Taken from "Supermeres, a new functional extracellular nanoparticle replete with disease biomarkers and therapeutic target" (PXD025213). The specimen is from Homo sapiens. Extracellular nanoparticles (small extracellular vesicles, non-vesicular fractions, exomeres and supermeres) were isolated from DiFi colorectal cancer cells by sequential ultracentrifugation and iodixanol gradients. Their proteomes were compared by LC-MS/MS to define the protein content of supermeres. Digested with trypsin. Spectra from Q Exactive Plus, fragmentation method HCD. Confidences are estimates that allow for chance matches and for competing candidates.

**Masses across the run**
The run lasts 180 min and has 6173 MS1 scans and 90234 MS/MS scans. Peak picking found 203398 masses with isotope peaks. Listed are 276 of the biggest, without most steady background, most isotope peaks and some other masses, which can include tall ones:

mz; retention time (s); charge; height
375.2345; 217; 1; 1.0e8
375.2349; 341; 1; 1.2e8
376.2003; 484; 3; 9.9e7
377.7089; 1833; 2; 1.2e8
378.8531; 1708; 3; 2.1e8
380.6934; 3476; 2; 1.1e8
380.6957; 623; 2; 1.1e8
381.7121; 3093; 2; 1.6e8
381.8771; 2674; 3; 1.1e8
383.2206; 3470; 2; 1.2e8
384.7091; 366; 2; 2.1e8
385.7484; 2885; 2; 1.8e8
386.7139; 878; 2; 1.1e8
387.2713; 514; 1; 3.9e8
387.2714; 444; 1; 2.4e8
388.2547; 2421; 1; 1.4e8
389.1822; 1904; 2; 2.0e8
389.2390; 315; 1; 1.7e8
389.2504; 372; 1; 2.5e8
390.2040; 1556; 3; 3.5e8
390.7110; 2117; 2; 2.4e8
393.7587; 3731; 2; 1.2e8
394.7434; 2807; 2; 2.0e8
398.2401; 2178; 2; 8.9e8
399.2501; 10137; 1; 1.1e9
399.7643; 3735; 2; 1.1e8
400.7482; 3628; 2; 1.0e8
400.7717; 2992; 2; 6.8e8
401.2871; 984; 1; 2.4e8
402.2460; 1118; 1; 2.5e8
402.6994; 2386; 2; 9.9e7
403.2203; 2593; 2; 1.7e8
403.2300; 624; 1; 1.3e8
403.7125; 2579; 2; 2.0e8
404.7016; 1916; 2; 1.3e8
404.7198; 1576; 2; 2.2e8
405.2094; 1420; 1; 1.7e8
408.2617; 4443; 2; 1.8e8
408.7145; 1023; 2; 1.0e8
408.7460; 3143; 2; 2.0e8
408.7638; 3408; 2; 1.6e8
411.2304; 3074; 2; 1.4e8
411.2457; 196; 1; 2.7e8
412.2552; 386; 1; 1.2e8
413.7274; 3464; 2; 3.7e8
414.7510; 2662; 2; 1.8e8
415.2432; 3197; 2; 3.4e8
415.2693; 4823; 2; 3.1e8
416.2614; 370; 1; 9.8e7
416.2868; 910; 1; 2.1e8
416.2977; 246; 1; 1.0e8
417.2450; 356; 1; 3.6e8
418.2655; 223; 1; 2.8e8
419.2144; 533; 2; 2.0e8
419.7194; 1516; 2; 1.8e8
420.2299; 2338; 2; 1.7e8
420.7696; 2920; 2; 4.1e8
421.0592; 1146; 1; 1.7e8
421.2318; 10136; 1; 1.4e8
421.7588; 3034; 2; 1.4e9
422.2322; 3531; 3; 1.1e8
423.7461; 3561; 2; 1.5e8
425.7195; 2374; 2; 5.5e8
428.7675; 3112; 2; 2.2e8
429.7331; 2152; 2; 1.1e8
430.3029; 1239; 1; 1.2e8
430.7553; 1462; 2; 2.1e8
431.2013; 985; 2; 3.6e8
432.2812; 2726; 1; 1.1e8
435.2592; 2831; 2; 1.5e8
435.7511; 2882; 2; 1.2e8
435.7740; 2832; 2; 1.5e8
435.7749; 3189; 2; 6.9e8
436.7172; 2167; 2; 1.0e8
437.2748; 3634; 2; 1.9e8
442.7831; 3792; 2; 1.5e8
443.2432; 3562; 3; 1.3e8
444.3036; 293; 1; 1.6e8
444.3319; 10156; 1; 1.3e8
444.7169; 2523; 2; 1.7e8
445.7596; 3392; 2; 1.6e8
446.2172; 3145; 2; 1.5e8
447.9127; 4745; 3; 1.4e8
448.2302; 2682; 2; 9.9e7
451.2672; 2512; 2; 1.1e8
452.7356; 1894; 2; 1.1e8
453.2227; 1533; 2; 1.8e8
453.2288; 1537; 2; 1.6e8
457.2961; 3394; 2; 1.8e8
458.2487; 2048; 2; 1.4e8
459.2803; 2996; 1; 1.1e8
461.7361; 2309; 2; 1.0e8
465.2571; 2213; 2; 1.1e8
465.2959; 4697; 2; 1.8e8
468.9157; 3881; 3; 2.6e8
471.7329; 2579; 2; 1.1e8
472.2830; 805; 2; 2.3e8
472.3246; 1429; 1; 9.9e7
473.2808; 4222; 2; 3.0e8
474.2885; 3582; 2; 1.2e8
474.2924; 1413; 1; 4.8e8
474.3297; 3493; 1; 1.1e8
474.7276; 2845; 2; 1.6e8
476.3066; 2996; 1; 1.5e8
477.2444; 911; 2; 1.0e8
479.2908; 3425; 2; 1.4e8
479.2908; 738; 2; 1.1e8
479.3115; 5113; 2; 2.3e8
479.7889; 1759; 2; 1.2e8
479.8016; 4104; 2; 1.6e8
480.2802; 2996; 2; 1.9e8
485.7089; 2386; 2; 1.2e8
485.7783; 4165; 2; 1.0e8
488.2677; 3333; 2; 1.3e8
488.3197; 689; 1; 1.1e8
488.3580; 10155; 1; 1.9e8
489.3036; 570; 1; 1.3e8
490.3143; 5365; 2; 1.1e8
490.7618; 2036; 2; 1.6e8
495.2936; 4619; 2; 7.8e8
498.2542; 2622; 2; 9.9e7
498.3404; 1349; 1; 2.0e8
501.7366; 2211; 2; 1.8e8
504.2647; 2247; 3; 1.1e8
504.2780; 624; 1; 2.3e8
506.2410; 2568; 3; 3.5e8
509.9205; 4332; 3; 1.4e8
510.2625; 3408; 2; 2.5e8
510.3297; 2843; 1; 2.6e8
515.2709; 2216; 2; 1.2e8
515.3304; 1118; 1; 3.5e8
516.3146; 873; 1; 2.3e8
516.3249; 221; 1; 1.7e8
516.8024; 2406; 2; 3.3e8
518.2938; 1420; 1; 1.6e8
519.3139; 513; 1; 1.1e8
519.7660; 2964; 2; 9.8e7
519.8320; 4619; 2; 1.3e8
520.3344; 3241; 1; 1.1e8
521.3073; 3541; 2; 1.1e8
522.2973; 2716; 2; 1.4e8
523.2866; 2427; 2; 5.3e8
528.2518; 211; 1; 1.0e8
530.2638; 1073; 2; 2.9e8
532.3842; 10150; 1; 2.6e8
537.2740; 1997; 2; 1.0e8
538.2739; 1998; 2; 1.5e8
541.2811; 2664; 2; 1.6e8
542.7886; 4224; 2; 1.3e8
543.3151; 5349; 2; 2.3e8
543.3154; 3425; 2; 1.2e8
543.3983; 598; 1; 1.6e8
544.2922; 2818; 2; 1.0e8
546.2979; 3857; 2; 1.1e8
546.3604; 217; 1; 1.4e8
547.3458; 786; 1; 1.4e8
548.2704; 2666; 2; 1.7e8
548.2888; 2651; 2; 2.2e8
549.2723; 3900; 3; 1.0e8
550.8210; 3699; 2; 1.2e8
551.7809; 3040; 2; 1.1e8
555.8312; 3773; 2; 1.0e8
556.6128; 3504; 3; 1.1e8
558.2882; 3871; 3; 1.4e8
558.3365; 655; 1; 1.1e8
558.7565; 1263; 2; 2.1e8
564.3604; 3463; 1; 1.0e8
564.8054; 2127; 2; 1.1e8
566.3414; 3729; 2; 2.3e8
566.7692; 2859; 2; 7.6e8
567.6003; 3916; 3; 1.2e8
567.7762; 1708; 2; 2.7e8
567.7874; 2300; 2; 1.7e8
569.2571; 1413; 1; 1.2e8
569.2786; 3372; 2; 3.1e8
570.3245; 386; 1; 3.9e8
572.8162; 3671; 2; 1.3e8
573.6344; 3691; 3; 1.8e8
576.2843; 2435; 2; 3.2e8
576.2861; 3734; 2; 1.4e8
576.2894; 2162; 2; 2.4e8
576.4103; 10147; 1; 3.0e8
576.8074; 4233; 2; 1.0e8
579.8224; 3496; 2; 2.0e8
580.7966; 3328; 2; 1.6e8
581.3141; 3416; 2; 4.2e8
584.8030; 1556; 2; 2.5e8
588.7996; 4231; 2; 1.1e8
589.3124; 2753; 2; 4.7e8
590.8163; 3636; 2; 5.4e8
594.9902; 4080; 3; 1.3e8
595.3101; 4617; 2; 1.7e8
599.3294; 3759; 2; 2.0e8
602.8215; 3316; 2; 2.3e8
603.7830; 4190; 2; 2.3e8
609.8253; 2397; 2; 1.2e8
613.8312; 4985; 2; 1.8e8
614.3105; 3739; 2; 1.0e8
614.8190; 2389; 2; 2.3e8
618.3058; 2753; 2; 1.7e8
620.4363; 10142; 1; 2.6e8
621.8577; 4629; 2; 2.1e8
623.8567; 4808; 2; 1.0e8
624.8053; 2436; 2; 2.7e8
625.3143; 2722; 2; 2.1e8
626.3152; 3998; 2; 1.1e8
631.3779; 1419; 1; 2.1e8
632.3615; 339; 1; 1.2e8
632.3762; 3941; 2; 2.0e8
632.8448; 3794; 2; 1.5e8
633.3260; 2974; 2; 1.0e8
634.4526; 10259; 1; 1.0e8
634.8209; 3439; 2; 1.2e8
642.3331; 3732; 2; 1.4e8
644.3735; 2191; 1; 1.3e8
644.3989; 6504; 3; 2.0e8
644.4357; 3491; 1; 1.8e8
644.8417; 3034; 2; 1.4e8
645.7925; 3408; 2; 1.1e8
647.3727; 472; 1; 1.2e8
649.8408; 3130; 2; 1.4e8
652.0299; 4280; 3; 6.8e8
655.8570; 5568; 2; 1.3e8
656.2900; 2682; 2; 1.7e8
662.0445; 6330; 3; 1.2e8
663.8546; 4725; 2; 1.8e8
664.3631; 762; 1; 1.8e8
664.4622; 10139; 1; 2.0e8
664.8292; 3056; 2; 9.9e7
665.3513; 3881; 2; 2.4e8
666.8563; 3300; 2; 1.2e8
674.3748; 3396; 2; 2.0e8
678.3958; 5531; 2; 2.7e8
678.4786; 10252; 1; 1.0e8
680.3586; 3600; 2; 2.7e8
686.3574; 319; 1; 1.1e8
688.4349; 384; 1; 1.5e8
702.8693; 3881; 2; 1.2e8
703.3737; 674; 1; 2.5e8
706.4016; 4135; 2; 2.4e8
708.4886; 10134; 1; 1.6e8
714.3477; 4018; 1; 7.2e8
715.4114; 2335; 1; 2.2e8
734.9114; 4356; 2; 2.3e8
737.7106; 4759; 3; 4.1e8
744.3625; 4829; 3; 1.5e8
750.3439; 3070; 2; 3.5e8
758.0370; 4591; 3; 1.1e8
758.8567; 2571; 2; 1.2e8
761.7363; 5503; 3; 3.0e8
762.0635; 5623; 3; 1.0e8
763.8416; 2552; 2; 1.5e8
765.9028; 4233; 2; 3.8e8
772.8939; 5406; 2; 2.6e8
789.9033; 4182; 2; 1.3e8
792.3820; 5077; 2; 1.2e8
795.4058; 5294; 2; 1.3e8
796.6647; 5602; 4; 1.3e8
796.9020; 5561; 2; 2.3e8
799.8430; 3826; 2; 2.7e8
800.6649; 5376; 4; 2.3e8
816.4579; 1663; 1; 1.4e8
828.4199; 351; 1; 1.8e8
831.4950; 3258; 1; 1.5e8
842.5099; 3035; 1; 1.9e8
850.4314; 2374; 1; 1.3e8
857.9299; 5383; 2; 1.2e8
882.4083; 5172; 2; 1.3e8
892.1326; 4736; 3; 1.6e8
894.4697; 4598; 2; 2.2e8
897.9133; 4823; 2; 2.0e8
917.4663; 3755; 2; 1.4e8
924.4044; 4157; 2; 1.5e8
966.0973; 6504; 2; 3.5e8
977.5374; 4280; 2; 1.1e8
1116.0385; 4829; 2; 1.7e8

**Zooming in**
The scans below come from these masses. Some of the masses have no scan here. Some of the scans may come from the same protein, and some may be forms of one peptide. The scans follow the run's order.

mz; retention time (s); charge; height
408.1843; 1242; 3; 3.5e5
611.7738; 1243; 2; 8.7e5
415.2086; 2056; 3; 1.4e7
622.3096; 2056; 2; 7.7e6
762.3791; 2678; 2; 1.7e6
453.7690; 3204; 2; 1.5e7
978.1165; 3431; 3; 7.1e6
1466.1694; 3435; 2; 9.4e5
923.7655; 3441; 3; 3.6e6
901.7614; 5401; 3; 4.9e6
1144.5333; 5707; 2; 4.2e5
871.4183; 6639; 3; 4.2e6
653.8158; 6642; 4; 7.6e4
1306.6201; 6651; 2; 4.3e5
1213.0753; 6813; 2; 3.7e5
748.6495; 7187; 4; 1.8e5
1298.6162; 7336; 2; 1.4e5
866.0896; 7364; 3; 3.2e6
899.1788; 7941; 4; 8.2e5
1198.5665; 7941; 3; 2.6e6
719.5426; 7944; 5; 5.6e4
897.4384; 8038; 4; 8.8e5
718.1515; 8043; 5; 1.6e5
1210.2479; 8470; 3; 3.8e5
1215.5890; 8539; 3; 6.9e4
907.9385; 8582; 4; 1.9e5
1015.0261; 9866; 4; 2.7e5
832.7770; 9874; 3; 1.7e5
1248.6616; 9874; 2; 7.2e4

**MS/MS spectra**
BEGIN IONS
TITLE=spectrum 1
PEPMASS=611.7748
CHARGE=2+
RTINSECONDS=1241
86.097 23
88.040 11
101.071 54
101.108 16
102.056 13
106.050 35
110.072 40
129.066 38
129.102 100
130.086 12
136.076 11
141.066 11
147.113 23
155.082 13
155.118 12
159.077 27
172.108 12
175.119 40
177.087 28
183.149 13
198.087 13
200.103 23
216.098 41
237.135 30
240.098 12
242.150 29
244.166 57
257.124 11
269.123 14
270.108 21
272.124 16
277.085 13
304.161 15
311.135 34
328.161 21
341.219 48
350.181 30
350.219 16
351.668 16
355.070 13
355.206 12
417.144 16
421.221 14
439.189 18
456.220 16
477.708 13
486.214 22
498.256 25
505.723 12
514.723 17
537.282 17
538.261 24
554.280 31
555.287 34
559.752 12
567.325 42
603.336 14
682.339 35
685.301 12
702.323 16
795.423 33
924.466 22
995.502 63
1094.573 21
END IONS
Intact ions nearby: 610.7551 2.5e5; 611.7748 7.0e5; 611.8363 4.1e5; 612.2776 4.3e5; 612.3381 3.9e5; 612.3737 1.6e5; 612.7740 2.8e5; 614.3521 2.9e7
Best candidate: QAQQVM(ox)EGTGAS (prob. 0.99)
Peak labels:
106.050	y1
177.087	y2
200.103	b2
328.161	b3
456.220	b4
555.287	b5
702.323	b6
88.040	y1-H2O
159.077	y2-H2O
216.098	y3-H2O
311.135	b3-NH3
439.189	b4-NH3
537.282	b5-H2O
538.261	b5-NH3
685.301	b6-NH3
101.071	a1
172.108	a2
102.056	imm E

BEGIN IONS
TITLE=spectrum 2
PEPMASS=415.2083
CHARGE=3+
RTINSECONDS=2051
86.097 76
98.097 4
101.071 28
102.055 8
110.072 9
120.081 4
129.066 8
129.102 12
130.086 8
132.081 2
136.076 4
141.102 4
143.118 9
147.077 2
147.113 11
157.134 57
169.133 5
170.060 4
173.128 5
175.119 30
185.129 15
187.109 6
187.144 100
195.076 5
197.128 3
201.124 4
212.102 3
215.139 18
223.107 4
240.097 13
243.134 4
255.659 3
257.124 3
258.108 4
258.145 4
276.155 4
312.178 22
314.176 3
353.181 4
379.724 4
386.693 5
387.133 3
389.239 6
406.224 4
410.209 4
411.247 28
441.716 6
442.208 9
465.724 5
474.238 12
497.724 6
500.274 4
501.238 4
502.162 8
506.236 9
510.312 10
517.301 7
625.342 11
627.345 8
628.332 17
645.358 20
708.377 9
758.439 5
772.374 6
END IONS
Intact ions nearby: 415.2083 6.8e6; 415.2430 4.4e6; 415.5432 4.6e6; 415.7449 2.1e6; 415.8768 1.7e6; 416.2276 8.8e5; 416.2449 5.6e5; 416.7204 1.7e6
Best candidate: TLEQM(ox)DVVHR (prob. 0.99)
Peak labels:
175.119	y1
312.178	y2
411.247	y3
510.312	y4
255.659	y4²⁺
625.342	y5
772.374	y6
386.693	y6²⁺
215.139	b2
708.377	y6-CH4SO
441.716	y7-H2O²⁺
442.208	y7-NH3²⁺
506.236	y8-H2O²⁺
197.128	b2-H2O
187.144	a2
240.097	internal EQ-H2O
243.134	internal LE
258.108	internal EQ
86.097	imm L/I
101.071	imm Q
102.055	imm E
110.072	imm H

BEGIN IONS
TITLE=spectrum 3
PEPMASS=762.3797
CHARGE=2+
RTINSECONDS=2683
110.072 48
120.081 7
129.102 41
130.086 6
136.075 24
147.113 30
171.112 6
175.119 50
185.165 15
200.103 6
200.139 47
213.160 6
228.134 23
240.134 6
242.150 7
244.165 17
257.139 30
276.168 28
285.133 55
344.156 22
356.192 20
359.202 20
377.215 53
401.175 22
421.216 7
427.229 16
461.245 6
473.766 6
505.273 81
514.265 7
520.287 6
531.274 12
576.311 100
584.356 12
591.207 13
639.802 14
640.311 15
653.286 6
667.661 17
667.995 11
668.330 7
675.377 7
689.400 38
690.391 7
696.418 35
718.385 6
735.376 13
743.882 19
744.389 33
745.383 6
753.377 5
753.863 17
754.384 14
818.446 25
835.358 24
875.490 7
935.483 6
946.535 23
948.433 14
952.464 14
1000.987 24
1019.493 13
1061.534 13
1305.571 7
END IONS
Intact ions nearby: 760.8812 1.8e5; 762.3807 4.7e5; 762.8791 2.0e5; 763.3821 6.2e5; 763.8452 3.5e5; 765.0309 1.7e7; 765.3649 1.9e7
Best candidate: NIQAC(triox)KELAQTTR (prob. 0.90)
Peak labels:
175.119	y1
276.168	y2
377.215	y3
505.273	y4
576.311	y5
689.400	y6
818.446	y7
946.535	y8
473.766	y8²⁺
228.134	b2
356.192	b3
427.229	b4
835.358	b7
948.433	b8
1019.493	b9
359.202	y3-H2O
639.802	y11-H2O²⁺
640.311	y11-NH3²⁺
200.139	a2
753.377	parent-H2O²⁺
753.863	parent-NH3²⁺
200.103	internal QA
242.150	internal IQ

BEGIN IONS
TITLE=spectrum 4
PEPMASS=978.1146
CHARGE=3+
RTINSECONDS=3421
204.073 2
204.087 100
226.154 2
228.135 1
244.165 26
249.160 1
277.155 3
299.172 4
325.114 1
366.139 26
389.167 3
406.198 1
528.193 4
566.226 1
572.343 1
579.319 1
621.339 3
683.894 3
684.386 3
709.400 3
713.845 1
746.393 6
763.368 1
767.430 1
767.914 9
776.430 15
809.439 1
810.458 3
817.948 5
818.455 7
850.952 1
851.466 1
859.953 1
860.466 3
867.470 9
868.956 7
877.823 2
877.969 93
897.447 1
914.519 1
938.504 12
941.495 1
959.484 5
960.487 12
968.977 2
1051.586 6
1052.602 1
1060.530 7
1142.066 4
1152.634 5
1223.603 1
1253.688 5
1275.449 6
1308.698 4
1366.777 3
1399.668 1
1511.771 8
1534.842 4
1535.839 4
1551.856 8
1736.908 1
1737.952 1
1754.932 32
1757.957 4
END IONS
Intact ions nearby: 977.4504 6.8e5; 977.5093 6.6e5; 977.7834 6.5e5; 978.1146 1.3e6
Best candidate: AN(HexNAc2Hex6)LTTLAGTHTNIPK with an M+2 precursor (prob. 0.90)
Peak labels:
244.165	y2
572.343	y5
709.400	y6
810.458	y7
867.470	y8
938.504	y9
1051.586	y10
1152.634	y11
1253.688	y12
1366.777	y13
683.894	y13²⁺
299.172	b3
1308.698	b13
226.154	y2-H2O
204.087	HexNAc oxonium
366.139	HexHexNAc oxonium
528.193	Hex2HexNAc oxonium
776.430	Y0²⁺
877.969	Y1²⁺
1060.530	Y3²⁺
1551.856	Y0
1754.932	Y1
228.135	internal NL

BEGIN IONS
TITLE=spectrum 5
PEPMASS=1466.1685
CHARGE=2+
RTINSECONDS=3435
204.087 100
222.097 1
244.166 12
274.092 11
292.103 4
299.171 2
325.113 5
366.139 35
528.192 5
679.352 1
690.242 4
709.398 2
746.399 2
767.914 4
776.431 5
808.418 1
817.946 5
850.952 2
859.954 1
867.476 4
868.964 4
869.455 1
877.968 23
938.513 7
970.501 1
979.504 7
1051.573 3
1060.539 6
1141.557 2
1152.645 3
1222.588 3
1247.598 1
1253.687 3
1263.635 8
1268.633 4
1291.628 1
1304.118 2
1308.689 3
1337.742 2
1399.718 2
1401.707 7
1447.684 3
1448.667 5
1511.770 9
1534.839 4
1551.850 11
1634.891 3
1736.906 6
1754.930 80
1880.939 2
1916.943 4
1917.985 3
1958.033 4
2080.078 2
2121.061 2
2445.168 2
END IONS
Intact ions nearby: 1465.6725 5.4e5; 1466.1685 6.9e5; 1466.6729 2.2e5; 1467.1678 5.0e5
Best candidate: ANLTTLAGTHTNIPK plus an N-glycan near 1378 Da; its composition is open, taking the precursor as the M+1 isotope peak (prob. 0.90)
Peak labels:
244.166	y2
709.398	y6
867.476	y8
938.513	y9
1152.645	y11
1253.687	y12
299.171	b3
1308.689	b13
204.087	HexNAc oxonium
366.139	HexHexNAc oxonium
528.192	Hex2HexNAc oxonium
776.431	Y0²⁺
877.968	Y1²⁺
979.504	Y2²⁺
1060.539	Y3²⁺
1141.557	Y4²⁺
1222.588	Y5²⁺
1551.850	Y0
1754.930	Y1

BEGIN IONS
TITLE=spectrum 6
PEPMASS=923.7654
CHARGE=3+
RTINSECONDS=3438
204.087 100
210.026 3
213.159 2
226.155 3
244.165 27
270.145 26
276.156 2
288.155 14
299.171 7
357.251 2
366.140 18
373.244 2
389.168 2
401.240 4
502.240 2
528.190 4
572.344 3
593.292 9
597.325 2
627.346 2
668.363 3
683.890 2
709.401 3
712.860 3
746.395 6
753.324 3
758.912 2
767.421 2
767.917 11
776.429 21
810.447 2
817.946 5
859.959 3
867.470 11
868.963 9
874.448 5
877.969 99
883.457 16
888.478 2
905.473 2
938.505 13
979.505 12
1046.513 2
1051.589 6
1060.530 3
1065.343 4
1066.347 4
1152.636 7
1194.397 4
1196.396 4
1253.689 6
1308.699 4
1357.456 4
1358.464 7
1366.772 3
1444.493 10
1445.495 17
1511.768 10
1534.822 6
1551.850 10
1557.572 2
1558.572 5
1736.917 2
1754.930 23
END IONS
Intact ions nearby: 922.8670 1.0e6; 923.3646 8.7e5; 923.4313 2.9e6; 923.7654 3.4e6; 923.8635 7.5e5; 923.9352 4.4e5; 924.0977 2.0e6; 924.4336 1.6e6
Best candidate: AN(HexNAc2Hex5)LTTLAGTHTNIPK with an M+1 precursor (prob. 0.90)
Peak labels:
244.165	y2
357.251	y3
572.344	y5
709.401	y6
810.447	y7
867.470	y8
938.505	y9
1051.589	y10
1152.636	y11
1253.689	y12
627.346	y12²⁺
1366.772	y13
683.890	y13²⁺
299.171	b3
1308.699	b13
226.155	y2-H2O
597.325	b6-NH3
668.363	b7-NH3
204.087	HexNAc oxonium
366.140	HexHexNAc oxonium
528.190	Hex2HexNAc oxonium
776.429	Y0²⁺
877.969	Y1²⁺
979.505	Y2²⁺
1060.530	Y3²⁺
1551.850	Y0
1754.930	Y1

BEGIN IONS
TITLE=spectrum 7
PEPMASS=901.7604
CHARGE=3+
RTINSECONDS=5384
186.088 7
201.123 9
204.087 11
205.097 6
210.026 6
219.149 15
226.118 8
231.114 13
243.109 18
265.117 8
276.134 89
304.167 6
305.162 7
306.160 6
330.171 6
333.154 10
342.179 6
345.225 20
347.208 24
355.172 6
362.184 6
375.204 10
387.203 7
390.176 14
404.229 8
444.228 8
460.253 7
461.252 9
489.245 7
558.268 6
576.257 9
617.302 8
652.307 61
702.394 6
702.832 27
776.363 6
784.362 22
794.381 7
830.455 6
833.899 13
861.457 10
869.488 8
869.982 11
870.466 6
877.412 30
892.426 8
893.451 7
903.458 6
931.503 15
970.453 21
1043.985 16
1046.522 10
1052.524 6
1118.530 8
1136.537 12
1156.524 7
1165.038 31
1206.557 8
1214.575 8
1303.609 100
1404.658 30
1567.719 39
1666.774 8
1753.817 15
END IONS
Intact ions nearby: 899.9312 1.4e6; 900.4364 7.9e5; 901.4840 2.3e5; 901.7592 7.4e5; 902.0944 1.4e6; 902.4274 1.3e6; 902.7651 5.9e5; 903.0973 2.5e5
Best candidate: AGFVGGQFWSVYTPC(cam)DTQNKDAVR (prob. 0.99)
Peak labels:
345.225	y3
460.253	y4
702.394	y6
830.455	y7
931.503	y8
1046.522	y9
1206.557	y10
1303.609	y11
652.307	y11²⁺
1404.658	y12
702.832	y12²⁺
1567.719	y13
784.362	y13²⁺
1666.774	y14
833.899	y14²⁺
1753.817	y15
877.412	y15²⁺
970.453	y16²⁺
1043.985	y17²⁺
1165.038	y20²⁺
1214.575	y21²⁺
276.134	b3
375.204	b4
489.245	b6
617.302	b7
1156.524	y20-NH3²⁺
1118.530	b11-H2O
347.208	a4
461.252	a6
186.088	internal GQ
205.097	internal GF
243.109	internal QN
265.117	internal YT
304.167	internal GFV
333.154	internal GQF
342.179	internal VGGQ
390.176	internal GGQF

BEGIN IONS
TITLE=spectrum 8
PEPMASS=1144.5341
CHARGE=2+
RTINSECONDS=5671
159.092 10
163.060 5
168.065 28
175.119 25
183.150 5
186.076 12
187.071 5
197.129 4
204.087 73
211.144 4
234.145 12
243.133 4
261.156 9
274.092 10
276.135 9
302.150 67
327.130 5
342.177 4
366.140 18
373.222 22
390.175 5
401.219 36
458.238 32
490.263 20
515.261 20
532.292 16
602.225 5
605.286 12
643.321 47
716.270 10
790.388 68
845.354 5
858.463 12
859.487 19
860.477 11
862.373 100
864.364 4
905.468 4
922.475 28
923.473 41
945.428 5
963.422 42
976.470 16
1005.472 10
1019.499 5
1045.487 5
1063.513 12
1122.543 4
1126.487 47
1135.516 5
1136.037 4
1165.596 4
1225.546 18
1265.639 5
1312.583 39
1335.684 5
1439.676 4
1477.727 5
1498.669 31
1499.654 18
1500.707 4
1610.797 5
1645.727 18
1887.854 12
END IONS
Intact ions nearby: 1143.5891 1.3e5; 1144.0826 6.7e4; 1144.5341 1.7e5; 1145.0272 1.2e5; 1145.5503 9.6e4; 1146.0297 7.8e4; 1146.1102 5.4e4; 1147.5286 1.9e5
Best candidate: (+26)-AGFVGGQFWSVYTPC(cam)DTQNK (prob. 0.90)
Peak labels:
261.156	y2
490.263	y4
605.286	y5
862.373	y7
963.422	y8
1126.487	y9
1225.546	y10
1312.583	y11
1498.669	y12
1645.727	y13
1887.854	y16
302.150	b3
401.219	b4
458.238	b5
515.261	b6
643.321	b7
790.388	b8
976.470	b9
1063.513	b10
845.354	y7-NH3
1045.487	b10-H2O
373.222	a4
1135.516	parent-H2O²⁺
276.135	internal QF
342.177	internal VGGQ
390.175	internal GGQF
602.225	internal PC(cam)DTQ
716.270	internal PC(cam)DTQN
159.092	imm W

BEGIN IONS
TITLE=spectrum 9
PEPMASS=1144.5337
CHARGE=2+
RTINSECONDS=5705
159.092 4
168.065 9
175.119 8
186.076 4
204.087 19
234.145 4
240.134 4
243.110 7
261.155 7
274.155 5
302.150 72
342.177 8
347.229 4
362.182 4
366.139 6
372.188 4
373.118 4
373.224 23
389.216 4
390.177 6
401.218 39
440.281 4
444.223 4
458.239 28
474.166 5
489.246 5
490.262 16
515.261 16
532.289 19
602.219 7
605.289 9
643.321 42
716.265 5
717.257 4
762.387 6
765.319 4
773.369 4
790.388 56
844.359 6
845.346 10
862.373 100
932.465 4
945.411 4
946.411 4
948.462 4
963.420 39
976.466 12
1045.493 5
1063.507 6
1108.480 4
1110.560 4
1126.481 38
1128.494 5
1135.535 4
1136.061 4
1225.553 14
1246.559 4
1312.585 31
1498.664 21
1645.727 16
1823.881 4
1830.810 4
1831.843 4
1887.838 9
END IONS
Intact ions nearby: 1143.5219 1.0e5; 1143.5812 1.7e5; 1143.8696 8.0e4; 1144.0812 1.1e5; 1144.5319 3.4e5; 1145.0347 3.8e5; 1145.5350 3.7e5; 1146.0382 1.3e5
Same precursor as scan 8. Shared peaks include that scan's y7, y8, y9, y10, y11, y12, y13 and y16.
Best candidate: (+26)-AGFVGGQFWSVYTPC(cam)DTQNK (prob. 0.90)
Peak labels:
261.155	y2
389.216	y3
490.262	y4
605.289	y5
765.319	y6
862.373	y7
963.420	y8
1126.481	y9
1225.553	y10
1312.585	y11
1498.664	y12
1645.727	y13
1830.810	y15
1887.838	y16
302.150	b3
401.218	b4
458.239	b5
515.261	b6
643.321	b7
790.388	b8
976.466	b9
1063.507	b10
372.188	y3-NH3
844.359	y7-H2O
845.346	y7-NH3
945.411	y8-H2O
1108.480	y9-H2O
773.369	b8-NH3
1045.493	b10-H2O
274.155	a3
373.224	a4
243.110	internal QN
342.177	internal VGGQ
373.118	internal PC(cam)D
390.177	internal GGQF
474.166	internal TPC(cam)D
716.265	internal PC(cam)DTQN
159.092	imm W
946.411	y8-H2O M+1

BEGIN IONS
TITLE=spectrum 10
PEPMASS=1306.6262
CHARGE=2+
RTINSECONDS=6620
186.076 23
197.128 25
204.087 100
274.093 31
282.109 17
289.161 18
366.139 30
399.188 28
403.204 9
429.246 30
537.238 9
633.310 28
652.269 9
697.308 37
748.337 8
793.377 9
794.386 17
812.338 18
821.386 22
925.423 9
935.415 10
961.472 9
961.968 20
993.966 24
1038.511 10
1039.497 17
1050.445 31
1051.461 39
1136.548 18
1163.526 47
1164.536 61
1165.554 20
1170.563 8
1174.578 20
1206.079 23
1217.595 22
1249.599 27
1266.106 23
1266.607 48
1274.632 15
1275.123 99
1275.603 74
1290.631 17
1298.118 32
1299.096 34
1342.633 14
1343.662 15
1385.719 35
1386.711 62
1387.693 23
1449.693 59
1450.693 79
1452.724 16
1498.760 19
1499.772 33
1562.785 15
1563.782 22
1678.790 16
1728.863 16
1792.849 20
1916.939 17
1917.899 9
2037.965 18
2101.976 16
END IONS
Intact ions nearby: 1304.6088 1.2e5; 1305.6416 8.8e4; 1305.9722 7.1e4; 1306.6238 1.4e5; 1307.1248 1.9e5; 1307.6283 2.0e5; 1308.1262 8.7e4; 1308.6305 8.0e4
Best candidate: DSPVIDGHNDLPWQLLDM(ox)FNNR (prob. 0.99)
Peak labels:
289.161	y2
403.204	y3
697.308	y5
812.338	y6
925.423	y7
1038.511	y8
1449.693	y11
1562.785	y12
399.188	b4
821.386	b8
935.415	b9
1050.445	b10
1163.526	b11
633.310	y5-CH4SO
748.337	y6-CH4SO
282.109	b3-H2O
1298.118	parent-NH3²⁺
1164.536	b11 M+1
1450.693	y11 M+1
1563.782	y12 M+1

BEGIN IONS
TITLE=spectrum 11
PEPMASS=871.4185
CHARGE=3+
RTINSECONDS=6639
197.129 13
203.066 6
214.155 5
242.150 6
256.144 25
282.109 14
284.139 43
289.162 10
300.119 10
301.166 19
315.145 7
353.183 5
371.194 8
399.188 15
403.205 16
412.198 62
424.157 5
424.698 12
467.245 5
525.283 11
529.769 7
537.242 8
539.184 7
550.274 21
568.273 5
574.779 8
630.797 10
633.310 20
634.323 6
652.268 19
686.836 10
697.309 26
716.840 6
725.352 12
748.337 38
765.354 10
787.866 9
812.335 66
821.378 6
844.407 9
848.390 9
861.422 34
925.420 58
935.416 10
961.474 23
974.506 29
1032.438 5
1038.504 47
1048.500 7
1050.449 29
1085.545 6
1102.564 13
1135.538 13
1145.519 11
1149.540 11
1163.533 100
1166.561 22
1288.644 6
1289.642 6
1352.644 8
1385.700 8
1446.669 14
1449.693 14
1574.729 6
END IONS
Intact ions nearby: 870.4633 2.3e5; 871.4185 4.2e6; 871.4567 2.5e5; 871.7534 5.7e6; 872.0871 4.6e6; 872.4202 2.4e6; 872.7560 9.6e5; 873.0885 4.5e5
Same neutral mass as scan 10, at another charge and at about the same time. The peaks in common include that scan's b11, y2, y3, y5, y6, y7, y8 and y11.
Best candidate: DSPVIDGHNDLPWQLLDM(ox)FNNR (prob. 0.99)
Peak labels:
289.162	y2
403.205	y3
550.274	y4
697.309	y5
812.335	y6
925.420	y7
1038.504	y8
1166.561	y9
1352.644	y10
1449.693	y11
725.352	y11²⁺
203.066	b2
300.119	b3
399.188	b4
821.378	b8
935.416	b9
1050.449	b10
1163.533	b11
630.797	b12²⁺
1446.669	b13
1574.729	b14
787.866	b14²⁺
844.407	b15²⁺
633.310	y5-CH4SO
748.337	y6-CH4SO
861.422	y7-CH4SO
974.506	y8-CH4SO
1102.564	y9-CH4SO
1149.540	y9-NH3
574.779	y9-H2O²⁺
1288.644	y10-CH4SO
1385.700	y11-CH4SO
716.840	y11-NH3²⁺
282.109	b3-H2O
1032.438	b10-H2O
1145.519	b11-H2O
371.194	a4
1135.538	a11
197.129	internal PV
214.155	internal QL-CO
242.150	internal QL
256.144	internal PW-CO
284.139	internal PW
315.145	internal WQ
412.198	internal PWQ
424.157	internal DGHN
525.283	internal LPWQ
1289.642	y10-CH4SO M+1

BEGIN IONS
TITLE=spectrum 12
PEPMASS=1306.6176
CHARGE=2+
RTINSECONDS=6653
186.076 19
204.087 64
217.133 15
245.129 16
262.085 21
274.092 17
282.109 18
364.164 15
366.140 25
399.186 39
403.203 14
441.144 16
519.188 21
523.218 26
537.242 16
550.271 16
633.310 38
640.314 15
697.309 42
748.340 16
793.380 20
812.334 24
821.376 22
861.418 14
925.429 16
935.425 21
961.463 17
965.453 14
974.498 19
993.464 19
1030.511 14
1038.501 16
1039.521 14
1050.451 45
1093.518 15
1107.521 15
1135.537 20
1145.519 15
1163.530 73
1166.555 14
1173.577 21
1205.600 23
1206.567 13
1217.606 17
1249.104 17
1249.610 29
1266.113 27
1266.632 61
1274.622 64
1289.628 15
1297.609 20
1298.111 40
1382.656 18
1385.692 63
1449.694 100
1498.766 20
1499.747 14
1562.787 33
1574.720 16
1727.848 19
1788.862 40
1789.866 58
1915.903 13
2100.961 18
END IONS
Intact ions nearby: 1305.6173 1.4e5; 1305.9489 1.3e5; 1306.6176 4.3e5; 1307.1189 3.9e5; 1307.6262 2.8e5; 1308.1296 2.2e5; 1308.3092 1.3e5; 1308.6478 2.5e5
The same neutral mass as scan 11, in a different charge state and at about the same time. The peaks in common include that scan's y3, y4, y5, y6, y7, y8, y9 and y11.
Best candidate: DSPVIDGHNDLPWQLLDM(ox)FNNR (prob. 0.99)
Peak labels:
403.203	y3
550.271	y4
697.309	y5
812.334	y6
925.429	y7
1038.501	y8
1166.555	y9
1449.694	y11
1562.787	y12
993.464	y16²⁺
2100.961	y17
1107.521	y18²⁺
1249.104	y21²⁺
399.186	b4
821.376	b8
935.425	b9
1050.451	b10
1163.530	b11
1574.720	b14
1915.903	b17
633.310	y5-CH4SO
748.340	y6-CH4SO
861.418	y7-CH4SO
974.498	y8-CH4SO
1385.692	y11-CH4SO
1727.848	y14-CH4SO
961.463	y16-CH4SO²⁺
282.109	b3-H2O
1145.519	b11-H2O
793.380	a8
1135.537	a11
1297.609	parent-H2O²⁺
1298.111	parent-NH3²⁺
523.218	internal LDM(ox)F
1249.610	y21²⁺ M+1

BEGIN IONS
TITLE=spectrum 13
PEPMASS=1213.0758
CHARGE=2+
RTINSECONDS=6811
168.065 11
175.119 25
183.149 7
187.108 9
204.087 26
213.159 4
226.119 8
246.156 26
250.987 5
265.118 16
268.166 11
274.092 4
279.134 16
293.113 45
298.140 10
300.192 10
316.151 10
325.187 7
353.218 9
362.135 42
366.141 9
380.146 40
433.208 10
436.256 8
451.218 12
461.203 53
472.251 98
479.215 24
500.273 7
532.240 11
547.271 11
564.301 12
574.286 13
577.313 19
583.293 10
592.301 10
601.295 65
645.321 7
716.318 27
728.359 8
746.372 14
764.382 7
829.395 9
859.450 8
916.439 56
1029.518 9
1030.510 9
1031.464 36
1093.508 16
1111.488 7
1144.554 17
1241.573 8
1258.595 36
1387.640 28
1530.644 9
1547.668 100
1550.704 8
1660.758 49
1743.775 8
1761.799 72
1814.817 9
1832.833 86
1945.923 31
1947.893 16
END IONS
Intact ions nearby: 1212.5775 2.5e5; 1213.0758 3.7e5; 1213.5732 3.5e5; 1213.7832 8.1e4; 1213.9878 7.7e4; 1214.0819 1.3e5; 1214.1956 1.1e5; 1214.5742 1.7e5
Best candidate: no peptide assigned

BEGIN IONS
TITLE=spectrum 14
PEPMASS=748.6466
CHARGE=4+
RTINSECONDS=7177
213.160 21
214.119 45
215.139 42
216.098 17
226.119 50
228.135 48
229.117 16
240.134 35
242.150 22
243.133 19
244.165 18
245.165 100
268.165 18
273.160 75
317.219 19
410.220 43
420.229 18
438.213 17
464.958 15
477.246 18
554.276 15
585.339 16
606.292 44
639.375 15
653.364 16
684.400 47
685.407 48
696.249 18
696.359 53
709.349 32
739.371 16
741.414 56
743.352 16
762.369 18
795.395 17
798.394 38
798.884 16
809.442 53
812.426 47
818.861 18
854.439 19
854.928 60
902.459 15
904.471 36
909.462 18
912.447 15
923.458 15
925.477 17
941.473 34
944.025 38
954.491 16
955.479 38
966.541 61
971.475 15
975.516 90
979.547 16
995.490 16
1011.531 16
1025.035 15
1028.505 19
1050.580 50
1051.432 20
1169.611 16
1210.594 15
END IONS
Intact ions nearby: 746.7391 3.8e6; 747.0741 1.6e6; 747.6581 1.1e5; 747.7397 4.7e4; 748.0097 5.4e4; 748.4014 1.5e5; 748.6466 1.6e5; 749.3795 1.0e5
Best candidate: NVGLDIEAEVPAVKDM(ox)LEAGILDTYLGK with an M+2 precursor (prob. 0.90)
Peak labels:
317.219	y3
696.359	y6
809.442	y7
979.547	y9
1050.580	y10
975.516	y18²⁺
214.119	b2
812.426	b8
795.395	b8-NH3
923.458	b9-H2O
242.150	internal AGI
268.165	internal VPA

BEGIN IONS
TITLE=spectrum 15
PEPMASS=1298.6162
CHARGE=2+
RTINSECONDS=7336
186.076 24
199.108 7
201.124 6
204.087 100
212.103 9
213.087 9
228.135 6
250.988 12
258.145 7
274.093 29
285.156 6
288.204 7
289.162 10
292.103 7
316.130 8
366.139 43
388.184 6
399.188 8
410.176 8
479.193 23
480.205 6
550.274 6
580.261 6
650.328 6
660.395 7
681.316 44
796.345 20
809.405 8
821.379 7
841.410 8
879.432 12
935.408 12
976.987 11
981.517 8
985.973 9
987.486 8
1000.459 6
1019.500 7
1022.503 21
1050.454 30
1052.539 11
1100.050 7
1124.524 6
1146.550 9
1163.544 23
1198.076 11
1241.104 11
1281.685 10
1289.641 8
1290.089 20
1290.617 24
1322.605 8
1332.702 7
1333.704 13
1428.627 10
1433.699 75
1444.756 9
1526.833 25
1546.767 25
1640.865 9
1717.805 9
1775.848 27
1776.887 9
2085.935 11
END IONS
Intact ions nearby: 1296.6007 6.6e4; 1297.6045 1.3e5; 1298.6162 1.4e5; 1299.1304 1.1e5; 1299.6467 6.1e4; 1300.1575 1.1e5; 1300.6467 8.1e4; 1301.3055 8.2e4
Compared with scan 12, the neutral mass is about 16.00 Da lighter. Recurring here: scan 12's b4, b8, b9, b10, b11 and y4. Shifted by that mass: that scan's y5 to 681.316, y6 to 796.345, y8 to 1022.503, y11 to 1433.699, y12 to 1546.767.
Best candidate: DSPVIDGHNDLPWQLLDMFNNR (prob. 0.99)
Peak labels:
289.162	y2
550.274	y4
681.316	y5
796.345	y6
1022.503	y8
1433.699	y11
1546.767	y12
1775.848	y14
1241.104	y21²⁺
399.188	b4
821.379	b8
935.408	b9
1050.454	b10
1163.544	b11
879.432	y14-H2O²⁺
1428.627	b13-H2O
1290.089	parent-NH3²⁺

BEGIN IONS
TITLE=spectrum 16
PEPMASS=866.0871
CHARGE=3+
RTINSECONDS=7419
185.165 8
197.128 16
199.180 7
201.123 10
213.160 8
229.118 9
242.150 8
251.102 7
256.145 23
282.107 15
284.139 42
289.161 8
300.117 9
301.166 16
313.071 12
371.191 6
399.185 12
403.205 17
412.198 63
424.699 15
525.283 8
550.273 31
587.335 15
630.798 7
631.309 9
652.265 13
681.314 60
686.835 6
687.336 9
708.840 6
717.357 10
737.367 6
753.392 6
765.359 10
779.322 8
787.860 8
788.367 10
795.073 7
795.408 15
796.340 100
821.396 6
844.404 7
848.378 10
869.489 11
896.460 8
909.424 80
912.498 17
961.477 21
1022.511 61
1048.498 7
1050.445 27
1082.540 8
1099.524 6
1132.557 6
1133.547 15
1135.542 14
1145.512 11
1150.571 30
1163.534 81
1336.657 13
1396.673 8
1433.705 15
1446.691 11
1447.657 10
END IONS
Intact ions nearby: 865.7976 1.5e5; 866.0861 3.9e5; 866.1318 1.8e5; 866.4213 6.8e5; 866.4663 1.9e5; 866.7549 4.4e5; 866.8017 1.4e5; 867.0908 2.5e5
Same neutral mass as scan 15, at another charge. Recurring here: that scan's b10, b11, y2, y4, y5, y6, y8 and y11.
Best candidate: DSPVIDGHNDLPWQLLDMFNNR (prob. 0.99)
Peak labels:
289.161	y2
403.205	y3
550.273	y4
681.314	y5
796.340	y6
909.424	y7
1022.511	y8
1150.571	y9
1336.657	y10
1433.705	y11
717.357	y11²⁺
1099.524	y18²⁺
300.117	b3
399.185	b4
1050.445	b10
1163.534	b11
630.798	b12²⁺
1446.691	b13
787.860	b14²⁺
844.404	b15²⁺
779.322	y6-NH3
1132.557	y9-H2O
1133.547	y9-NH3
708.840	y11-NH3²⁺
282.107	b3-H2O
1145.512	b11-H2O
371.191	a4
1135.542	a11
185.165	internal VI-CO
197.128	internal PV
201.123	internal ID-CO
213.160	internal VI
229.118	internal ID
242.150	internal QL
256.145	internal PW-CO
284.139	internal PW
412.198	internal PWQ
525.283	internal LPWQ
753.392	internal PWQLLD
788.367	b14²⁺ M+1

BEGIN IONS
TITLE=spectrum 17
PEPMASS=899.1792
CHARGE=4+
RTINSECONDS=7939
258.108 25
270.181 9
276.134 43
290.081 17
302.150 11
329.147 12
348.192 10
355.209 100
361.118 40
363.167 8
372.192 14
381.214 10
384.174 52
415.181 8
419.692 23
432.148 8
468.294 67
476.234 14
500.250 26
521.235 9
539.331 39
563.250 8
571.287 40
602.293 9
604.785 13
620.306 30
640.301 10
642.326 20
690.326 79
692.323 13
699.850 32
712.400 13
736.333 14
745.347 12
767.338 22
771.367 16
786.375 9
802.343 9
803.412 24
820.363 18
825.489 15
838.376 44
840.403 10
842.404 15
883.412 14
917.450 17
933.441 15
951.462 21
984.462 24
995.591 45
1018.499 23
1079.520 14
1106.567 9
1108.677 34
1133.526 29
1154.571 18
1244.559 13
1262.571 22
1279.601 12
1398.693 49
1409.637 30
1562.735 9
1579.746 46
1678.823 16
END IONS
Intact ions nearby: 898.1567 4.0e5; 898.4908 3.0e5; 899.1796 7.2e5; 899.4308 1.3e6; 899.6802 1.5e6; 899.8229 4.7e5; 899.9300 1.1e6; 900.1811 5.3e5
Best candidate: FQSSAVM(ox)ALQEAC(cam)EAYLVGLFEDTNLC(triox)AIHAK (prob. 0.90)
Peak labels:
355.209	y3
468.294	y4
539.331	y5
690.326	y6
803.412	y7
917.450	y8
1018.499	y9
1133.526	y10
1262.571	y11
1409.637	y12
1579.746	y14
1678.823	y15
276.134	b2
363.167	b3
521.235	b5
620.306	b6
767.338	b7
838.376	b8
951.462	b9
1079.520	b10
1279.601	b12
786.375	y7-NH3
1244.559	y11-H2O
602.293	b6-H2O
820.363	b8-H2O
258.108	internal QE
270.181	internal LVG
290.081	internal C(cam)E
329.147	internal QEA
348.192	internal AYL
361.118	internal EAC(cam)

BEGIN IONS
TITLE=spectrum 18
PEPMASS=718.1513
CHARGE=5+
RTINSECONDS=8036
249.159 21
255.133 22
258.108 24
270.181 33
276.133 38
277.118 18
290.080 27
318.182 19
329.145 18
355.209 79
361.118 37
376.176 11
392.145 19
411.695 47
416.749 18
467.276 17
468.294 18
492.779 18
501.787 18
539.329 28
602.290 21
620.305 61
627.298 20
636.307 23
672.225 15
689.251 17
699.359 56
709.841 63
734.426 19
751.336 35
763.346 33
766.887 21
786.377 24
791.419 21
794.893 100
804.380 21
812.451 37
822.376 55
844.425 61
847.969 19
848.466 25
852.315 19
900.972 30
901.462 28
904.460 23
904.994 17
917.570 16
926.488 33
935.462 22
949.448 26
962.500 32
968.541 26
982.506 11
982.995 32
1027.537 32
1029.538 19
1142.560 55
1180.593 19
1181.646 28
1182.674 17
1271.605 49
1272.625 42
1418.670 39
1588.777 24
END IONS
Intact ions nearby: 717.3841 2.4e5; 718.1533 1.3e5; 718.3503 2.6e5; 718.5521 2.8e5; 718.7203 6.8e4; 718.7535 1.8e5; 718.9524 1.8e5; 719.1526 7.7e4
Relative to scan 17, the neutral mass is about 6.97 Da lighter. Recurring here: scan 17's b2, b6, y3, y4 and y5.
Best candidate: FQSSAVMALQEAC(cam)EAYLVGLFEDTNLC(cam)AIHAK (prob. 0.99)
Peak labels:
355.209	y3
468.294	y4
539.329	y5
699.359	y6
812.451	y7
926.488	y8
1027.537	y9
1142.560	y10
1271.605	y11
636.307	y11²⁺
1418.670	y12
709.841	y12²⁺
1588.777	y14
794.893	y14²⁺
844.425	y15²⁺
900.972	y16²⁺
982.506	y17²⁺
276.133	b2
620.305	b6
751.336	b7
822.376	b8
935.462	b9
627.298	y11-H2O²⁺
786.377	y14-NH3²⁺
602.290	b6-H2O
804.380	b8-H2O
258.108	internal QE
270.181	internal LVG
277.118	internal FE
290.080	internal C(cam)E
318.182	internal GLF
329.145	internal QEA
361.118	internal EAC(cam)
392.145	internal FED

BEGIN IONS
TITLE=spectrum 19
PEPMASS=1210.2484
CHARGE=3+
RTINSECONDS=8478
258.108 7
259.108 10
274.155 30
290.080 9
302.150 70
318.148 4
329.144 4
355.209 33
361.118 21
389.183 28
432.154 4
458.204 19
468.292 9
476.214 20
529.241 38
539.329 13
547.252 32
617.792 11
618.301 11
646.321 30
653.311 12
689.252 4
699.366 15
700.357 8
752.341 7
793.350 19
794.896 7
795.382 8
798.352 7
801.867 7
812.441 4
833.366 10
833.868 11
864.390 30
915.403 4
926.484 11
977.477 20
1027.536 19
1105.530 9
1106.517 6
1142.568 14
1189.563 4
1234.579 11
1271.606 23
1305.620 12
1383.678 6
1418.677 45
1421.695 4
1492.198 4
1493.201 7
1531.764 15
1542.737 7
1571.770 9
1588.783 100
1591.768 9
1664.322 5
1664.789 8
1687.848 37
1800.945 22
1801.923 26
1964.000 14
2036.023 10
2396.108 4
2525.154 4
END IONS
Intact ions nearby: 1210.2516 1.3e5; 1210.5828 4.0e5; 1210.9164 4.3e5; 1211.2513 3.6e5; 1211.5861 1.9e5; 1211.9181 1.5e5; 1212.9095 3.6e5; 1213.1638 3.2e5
Compared with scan 17, the neutral mass is about 35.04 Da heavier. Recurring here: that scan's y3, y4 and y5.
Best candidate: (+26)-FQSSAVM(ox)ALQEAC(cam)EAYLVGLFEDTNLC(cam)AIHAK (prob. 0.90)
Peak labels:
355.209	y3
468.292	y4
539.329	y5
699.366	y6
812.441	y7
926.484	y8
1027.536	y9
1142.568	y10
1271.606	y11
1418.677	y12
1531.764	y13
1588.783	y14
794.896	y14²⁺
1687.848	y15
1800.945	y16
1964.000	y17
1492.198	y26²⁺
302.150	b2
389.183	b3
476.214	b4
547.252	b5
646.321	b6
793.350	b7
864.390	b8
977.477	b9
1105.530	b10
1234.579	b11
1305.620	b12
1571.770	y14-NH3
1189.563	y21-NH3²⁺
458.204	b4-H2O
529.241	b5-H2O
274.155	a2
258.108	internal QE
290.080	internal C(cam)E
318.148	internal AVM(ox)
329.144	internal QEA
361.118	internal EAC(cam)
432.154	internal AC(cam)EA

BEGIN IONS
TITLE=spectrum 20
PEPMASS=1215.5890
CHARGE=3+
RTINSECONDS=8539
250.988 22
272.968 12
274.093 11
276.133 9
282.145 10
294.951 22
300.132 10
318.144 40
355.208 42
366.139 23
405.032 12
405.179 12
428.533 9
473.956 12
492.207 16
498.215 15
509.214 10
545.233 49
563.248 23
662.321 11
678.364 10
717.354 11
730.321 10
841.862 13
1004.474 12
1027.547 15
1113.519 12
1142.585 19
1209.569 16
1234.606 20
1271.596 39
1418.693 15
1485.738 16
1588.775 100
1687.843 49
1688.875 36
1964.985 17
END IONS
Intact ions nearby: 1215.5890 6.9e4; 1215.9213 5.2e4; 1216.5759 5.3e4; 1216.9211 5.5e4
Best candidate: (ac)-FQSSAVM(ox)ALQEAC(cam)EAYLVGLFEDTNLC(cam)AIHAK (prob. 0.40)
Peak labels:
355.208	y3
1027.547	y9
1271.596	y11
1418.693	y12
1588.775	y14
1687.843	y15
318.144	b2
405.179	b3
492.207	b4
563.248	b5
662.321	b6
300.132	b2-H2O
545.233	b5-H2O
1209.569	parent-H2O³⁺

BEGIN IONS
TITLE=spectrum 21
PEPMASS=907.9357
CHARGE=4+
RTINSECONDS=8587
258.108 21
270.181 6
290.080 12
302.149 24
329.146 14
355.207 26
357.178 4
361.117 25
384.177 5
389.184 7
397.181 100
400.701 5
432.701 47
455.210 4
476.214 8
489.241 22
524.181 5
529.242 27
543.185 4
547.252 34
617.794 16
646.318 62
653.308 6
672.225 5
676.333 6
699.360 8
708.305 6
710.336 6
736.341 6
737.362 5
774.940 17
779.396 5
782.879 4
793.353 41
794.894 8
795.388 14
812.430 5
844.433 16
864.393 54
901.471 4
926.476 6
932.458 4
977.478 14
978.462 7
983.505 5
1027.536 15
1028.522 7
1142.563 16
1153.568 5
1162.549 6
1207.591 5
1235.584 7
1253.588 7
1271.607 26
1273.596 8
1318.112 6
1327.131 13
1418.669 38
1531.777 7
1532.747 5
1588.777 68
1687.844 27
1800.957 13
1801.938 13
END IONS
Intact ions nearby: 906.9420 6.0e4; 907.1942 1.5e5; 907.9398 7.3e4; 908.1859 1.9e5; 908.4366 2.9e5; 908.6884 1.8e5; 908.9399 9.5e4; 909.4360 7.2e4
The same neutral mass as scan 19, in a different charge state, but 2 min later. Shared peaks include that scan's y10, y11, y12, y13, y14, y14²⁺, y15 and y16.
Best candidate: (+26)-FQSSAVM(ox)ALQEAC(cam)EAYLVGLFEDTNLC(cam)AIHAK (prob. 0.85)
Peak labels:
355.207	y3
699.360	y6
926.476	y8
1027.536	y9
1142.563	y10
1271.607	y11
1418.669	y12
1531.777	y13
1588.777	y14
794.894	y14²⁺
1687.844	y15
844.433	y15²⁺
1800.957	y16
1162.549	y20²⁺
302.149	b2
389.184	b3
476.214	b4
547.252	b5
646.318	b6
793.353	b7
864.393	b8
977.478	b9
1253.588	y11-H2O
1153.568	y20-H2O²⁺
1318.112	y23-NH3²⁺
1532.747	y27-H2O²⁺
529.242	b5-H2O
258.108	internal QE
270.181	internal LVG
290.080	internal C(cam)E
329.146	internal QEA
361.117	internal EAC(cam)
524.181	internal C(cam)EAY

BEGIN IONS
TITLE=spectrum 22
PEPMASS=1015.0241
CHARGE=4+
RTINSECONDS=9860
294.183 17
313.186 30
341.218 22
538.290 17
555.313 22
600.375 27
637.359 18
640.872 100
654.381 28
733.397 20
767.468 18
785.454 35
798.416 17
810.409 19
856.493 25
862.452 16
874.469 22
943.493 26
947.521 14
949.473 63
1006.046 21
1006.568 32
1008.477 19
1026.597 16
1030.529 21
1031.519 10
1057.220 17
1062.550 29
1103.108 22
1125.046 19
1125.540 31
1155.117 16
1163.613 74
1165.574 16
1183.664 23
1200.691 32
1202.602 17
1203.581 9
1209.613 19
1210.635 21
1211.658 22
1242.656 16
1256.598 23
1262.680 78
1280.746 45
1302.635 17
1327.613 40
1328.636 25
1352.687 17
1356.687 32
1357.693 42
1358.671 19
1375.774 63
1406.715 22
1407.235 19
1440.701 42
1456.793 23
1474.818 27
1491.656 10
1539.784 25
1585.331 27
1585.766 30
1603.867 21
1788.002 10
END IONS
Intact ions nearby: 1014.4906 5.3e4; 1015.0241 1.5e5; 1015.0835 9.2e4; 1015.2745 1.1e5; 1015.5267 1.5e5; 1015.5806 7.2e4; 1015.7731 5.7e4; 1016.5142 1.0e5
Best candidate: SGSAADTQAVADAVTYQLGFHSIELNEPPLVHTAASLFK with an M+1 precursor (prob. 0.30) / SGSAADTQAVADAVTYQLGFHSIELN(deam)EPPLVHTAASLFK (prob. 0.15) / SGSAADTQAVADAVTYQ(deam)LGFHSIELNEPPLVHTAASLFK (prob. 0.10)
Peak labels, assuming the first:
294.183	y2
874.469	y8
1183.664	y11
1280.746	y12
640.872	y12²⁺
1210.635	y22²⁺
1406.715	y25²⁺
1327.613	b15-H2O
1491.656	b16-NH3

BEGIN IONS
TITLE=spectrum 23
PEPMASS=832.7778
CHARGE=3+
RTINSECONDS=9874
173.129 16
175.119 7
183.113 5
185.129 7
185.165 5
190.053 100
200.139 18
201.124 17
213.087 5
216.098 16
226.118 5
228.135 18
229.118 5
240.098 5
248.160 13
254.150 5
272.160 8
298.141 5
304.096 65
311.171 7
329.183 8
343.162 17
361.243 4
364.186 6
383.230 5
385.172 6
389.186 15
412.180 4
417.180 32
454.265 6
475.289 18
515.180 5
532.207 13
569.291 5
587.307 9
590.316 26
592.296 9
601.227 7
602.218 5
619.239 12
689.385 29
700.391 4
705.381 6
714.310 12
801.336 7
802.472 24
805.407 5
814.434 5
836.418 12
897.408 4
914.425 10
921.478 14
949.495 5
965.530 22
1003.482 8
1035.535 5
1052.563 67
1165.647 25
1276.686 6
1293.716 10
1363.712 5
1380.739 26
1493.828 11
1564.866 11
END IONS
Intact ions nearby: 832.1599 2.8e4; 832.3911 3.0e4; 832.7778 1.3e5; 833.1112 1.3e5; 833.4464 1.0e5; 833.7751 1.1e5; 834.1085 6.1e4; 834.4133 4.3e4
Best candidate: (ac)-M(ox)NLDSLSLALSQISYLVDNLTK (prob. 0.90)
Peak labels:
248.160	y2
361.243	y3
475.289	y4
590.316	y5
689.385	y6
802.472	y7
965.530	y8
1052.563	y9
1165.647	y10
1293.716	y11
1380.739	y12
1493.828	y13
1564.866	y14
190.053	b1
304.096	b2
417.180	b3
532.207	b4
619.239	b5
1003.482	b9
1035.535	y9-NH3
1276.686	y11-NH3
1363.712	y12-NH3
240.098	b2-CH4SO
515.180	b4-NH3
601.227	b5-H2O
602.218	b5-NH3
714.310	b6-H2O
914.425	b8-H2O
389.186	a3
173.129	internal SL-CO
183.113	internal SL-H2O
185.129	internal LA
200.139	internal NL-CO
201.124	internal SL
216.098	internal SQ
228.135	internal NL
229.118	internal LD
254.150	internal SLA-H2O
272.160	internal SLA
311.171	internal LSQ-H2O
329.183	internal LSQ
343.162	internal NLD
364.186	internal ISY

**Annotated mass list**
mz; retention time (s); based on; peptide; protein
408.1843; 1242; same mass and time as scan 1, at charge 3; QAQQVM(ox)EGTGAS; CNOT1
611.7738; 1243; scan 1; QAQQVM(ox)EGTGAS; CNOT1
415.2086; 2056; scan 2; TLEQM(ox)DVVHR; DPEP1
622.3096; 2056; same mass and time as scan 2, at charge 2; TLEQM(ox)DVVHR; DPEP1
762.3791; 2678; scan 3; NIQAC(triox)KELAQTTR; CCT8
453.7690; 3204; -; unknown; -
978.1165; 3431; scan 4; AN(HexNAc2Hex6)LTTLAGTHTNIPK with an M+2 precursor; DPEP1
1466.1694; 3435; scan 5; ANLTTLAGTHTNIPK carrying about 1378 Da of N-glycan of unsettled composition, taking the precursor as the M+1 isotope peak; DPEP1
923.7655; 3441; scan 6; AN(HexNAc2Hex5)LTTLAGTHTNIPK with an M+1 precursor; DPEP1
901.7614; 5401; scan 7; AGFVGGQFWSVYTPC(cam)DTQNKDAVR; DPEP1
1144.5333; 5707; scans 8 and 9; (+26)-AGFVGGQFWSVYTPC(cam)DTQNK; DPEP1
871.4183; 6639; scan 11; DSPVIDGHNDLPWQLLDM(ox)FNNR; DPEP1
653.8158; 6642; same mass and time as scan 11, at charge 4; DSPVIDGHNDLPWQLLDM(ox)FNNR; DPEP1
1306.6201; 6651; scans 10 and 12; DSPVIDGHNDLPWQLLDM(ox)FNNR; DPEP1
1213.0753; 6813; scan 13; unknown; -
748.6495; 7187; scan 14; NVGLDIEAEVPAVKDM(ox)LEAGILDTYLGK with an M+2 precursor; CCT8
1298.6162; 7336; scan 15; DSPVIDGHNDLPWQLLDMFNNR; DPEP1
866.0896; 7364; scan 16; DSPVIDGHNDLPWQLLDMFNNR; DPEP1
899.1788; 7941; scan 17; FQSSAVM(ox)ALQEAC(cam)EAYLVGLFEDTNLC(triox)AIHAK; H3C1
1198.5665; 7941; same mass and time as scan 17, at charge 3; FQSSAVM(ox)ALQEAC(cam)EAYLVGLFEDTNLC(triox)AIHAK; H3C1
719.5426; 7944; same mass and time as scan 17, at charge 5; FQSSAVM(ox)ALQEAC(cam)EAYLVGLFEDTNLC(triox)AIHAK; H3C1
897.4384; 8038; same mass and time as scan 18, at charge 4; FQSSAVMALQEAC(cam)EAYLVGLFEDTNLC(cam)AIHAK; H3C1
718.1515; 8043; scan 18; FQSSAVMALQEAC(cam)EAYLVGLFEDTNLC(cam)AIHAK; H3C1
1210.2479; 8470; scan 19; (+26)-FQSSAVM(ox)ALQEAC(cam)EAYLVGLFEDTNLC(cam)AIHAK; H3C1
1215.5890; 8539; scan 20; (ac)-FQSSAVM(ox)ALQEAC(cam)EAYLVGLFEDTNLC(cam)AIHAK (only a guess); H3C1, if the peptide is right
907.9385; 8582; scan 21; (+26)-FQSSAVM(ox)ALQEAC(cam)EAYLVGLFEDTNLC(cam)AIHAK; H3C1
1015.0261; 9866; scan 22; SGSAADTQAVADAVTYQLGFHSIELNEPPLVHTAASLFK with an M+1 precursor (only a guess); PSMB6, if the peptide is right
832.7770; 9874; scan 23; (ac)-M(ox)NLDSLSLALSQISYLVDNLTK; CNOT1
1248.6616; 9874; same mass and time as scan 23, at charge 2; (ac)-M(ox)NLDSLSLALSQISYLVDNLTK; CNOT1

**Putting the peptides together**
- Scans 1 and 23: 2 peptides of CCR4-NOT transcription complex subunit 1 (CNOT1, A5YKK6). These scans cover residues 1-22 and 2365-2376 of its 2376 residues.
- Scans 2, 4, 5, 6, 7, 8, 9, 10, 11, 12, 15 and 16: 5 peptides of Dipeptidase 1 (DPEP1, P16444). These scans cover residues 29-50, 56-70, 73-96 and 98-107 of its 411 residues.
- Scans 3 and 14: 2 peptides of T-complex protein 1 subunit theta (CCT8, P50990). These scans cover residues 32-44 and 477-504 of its 548 residues.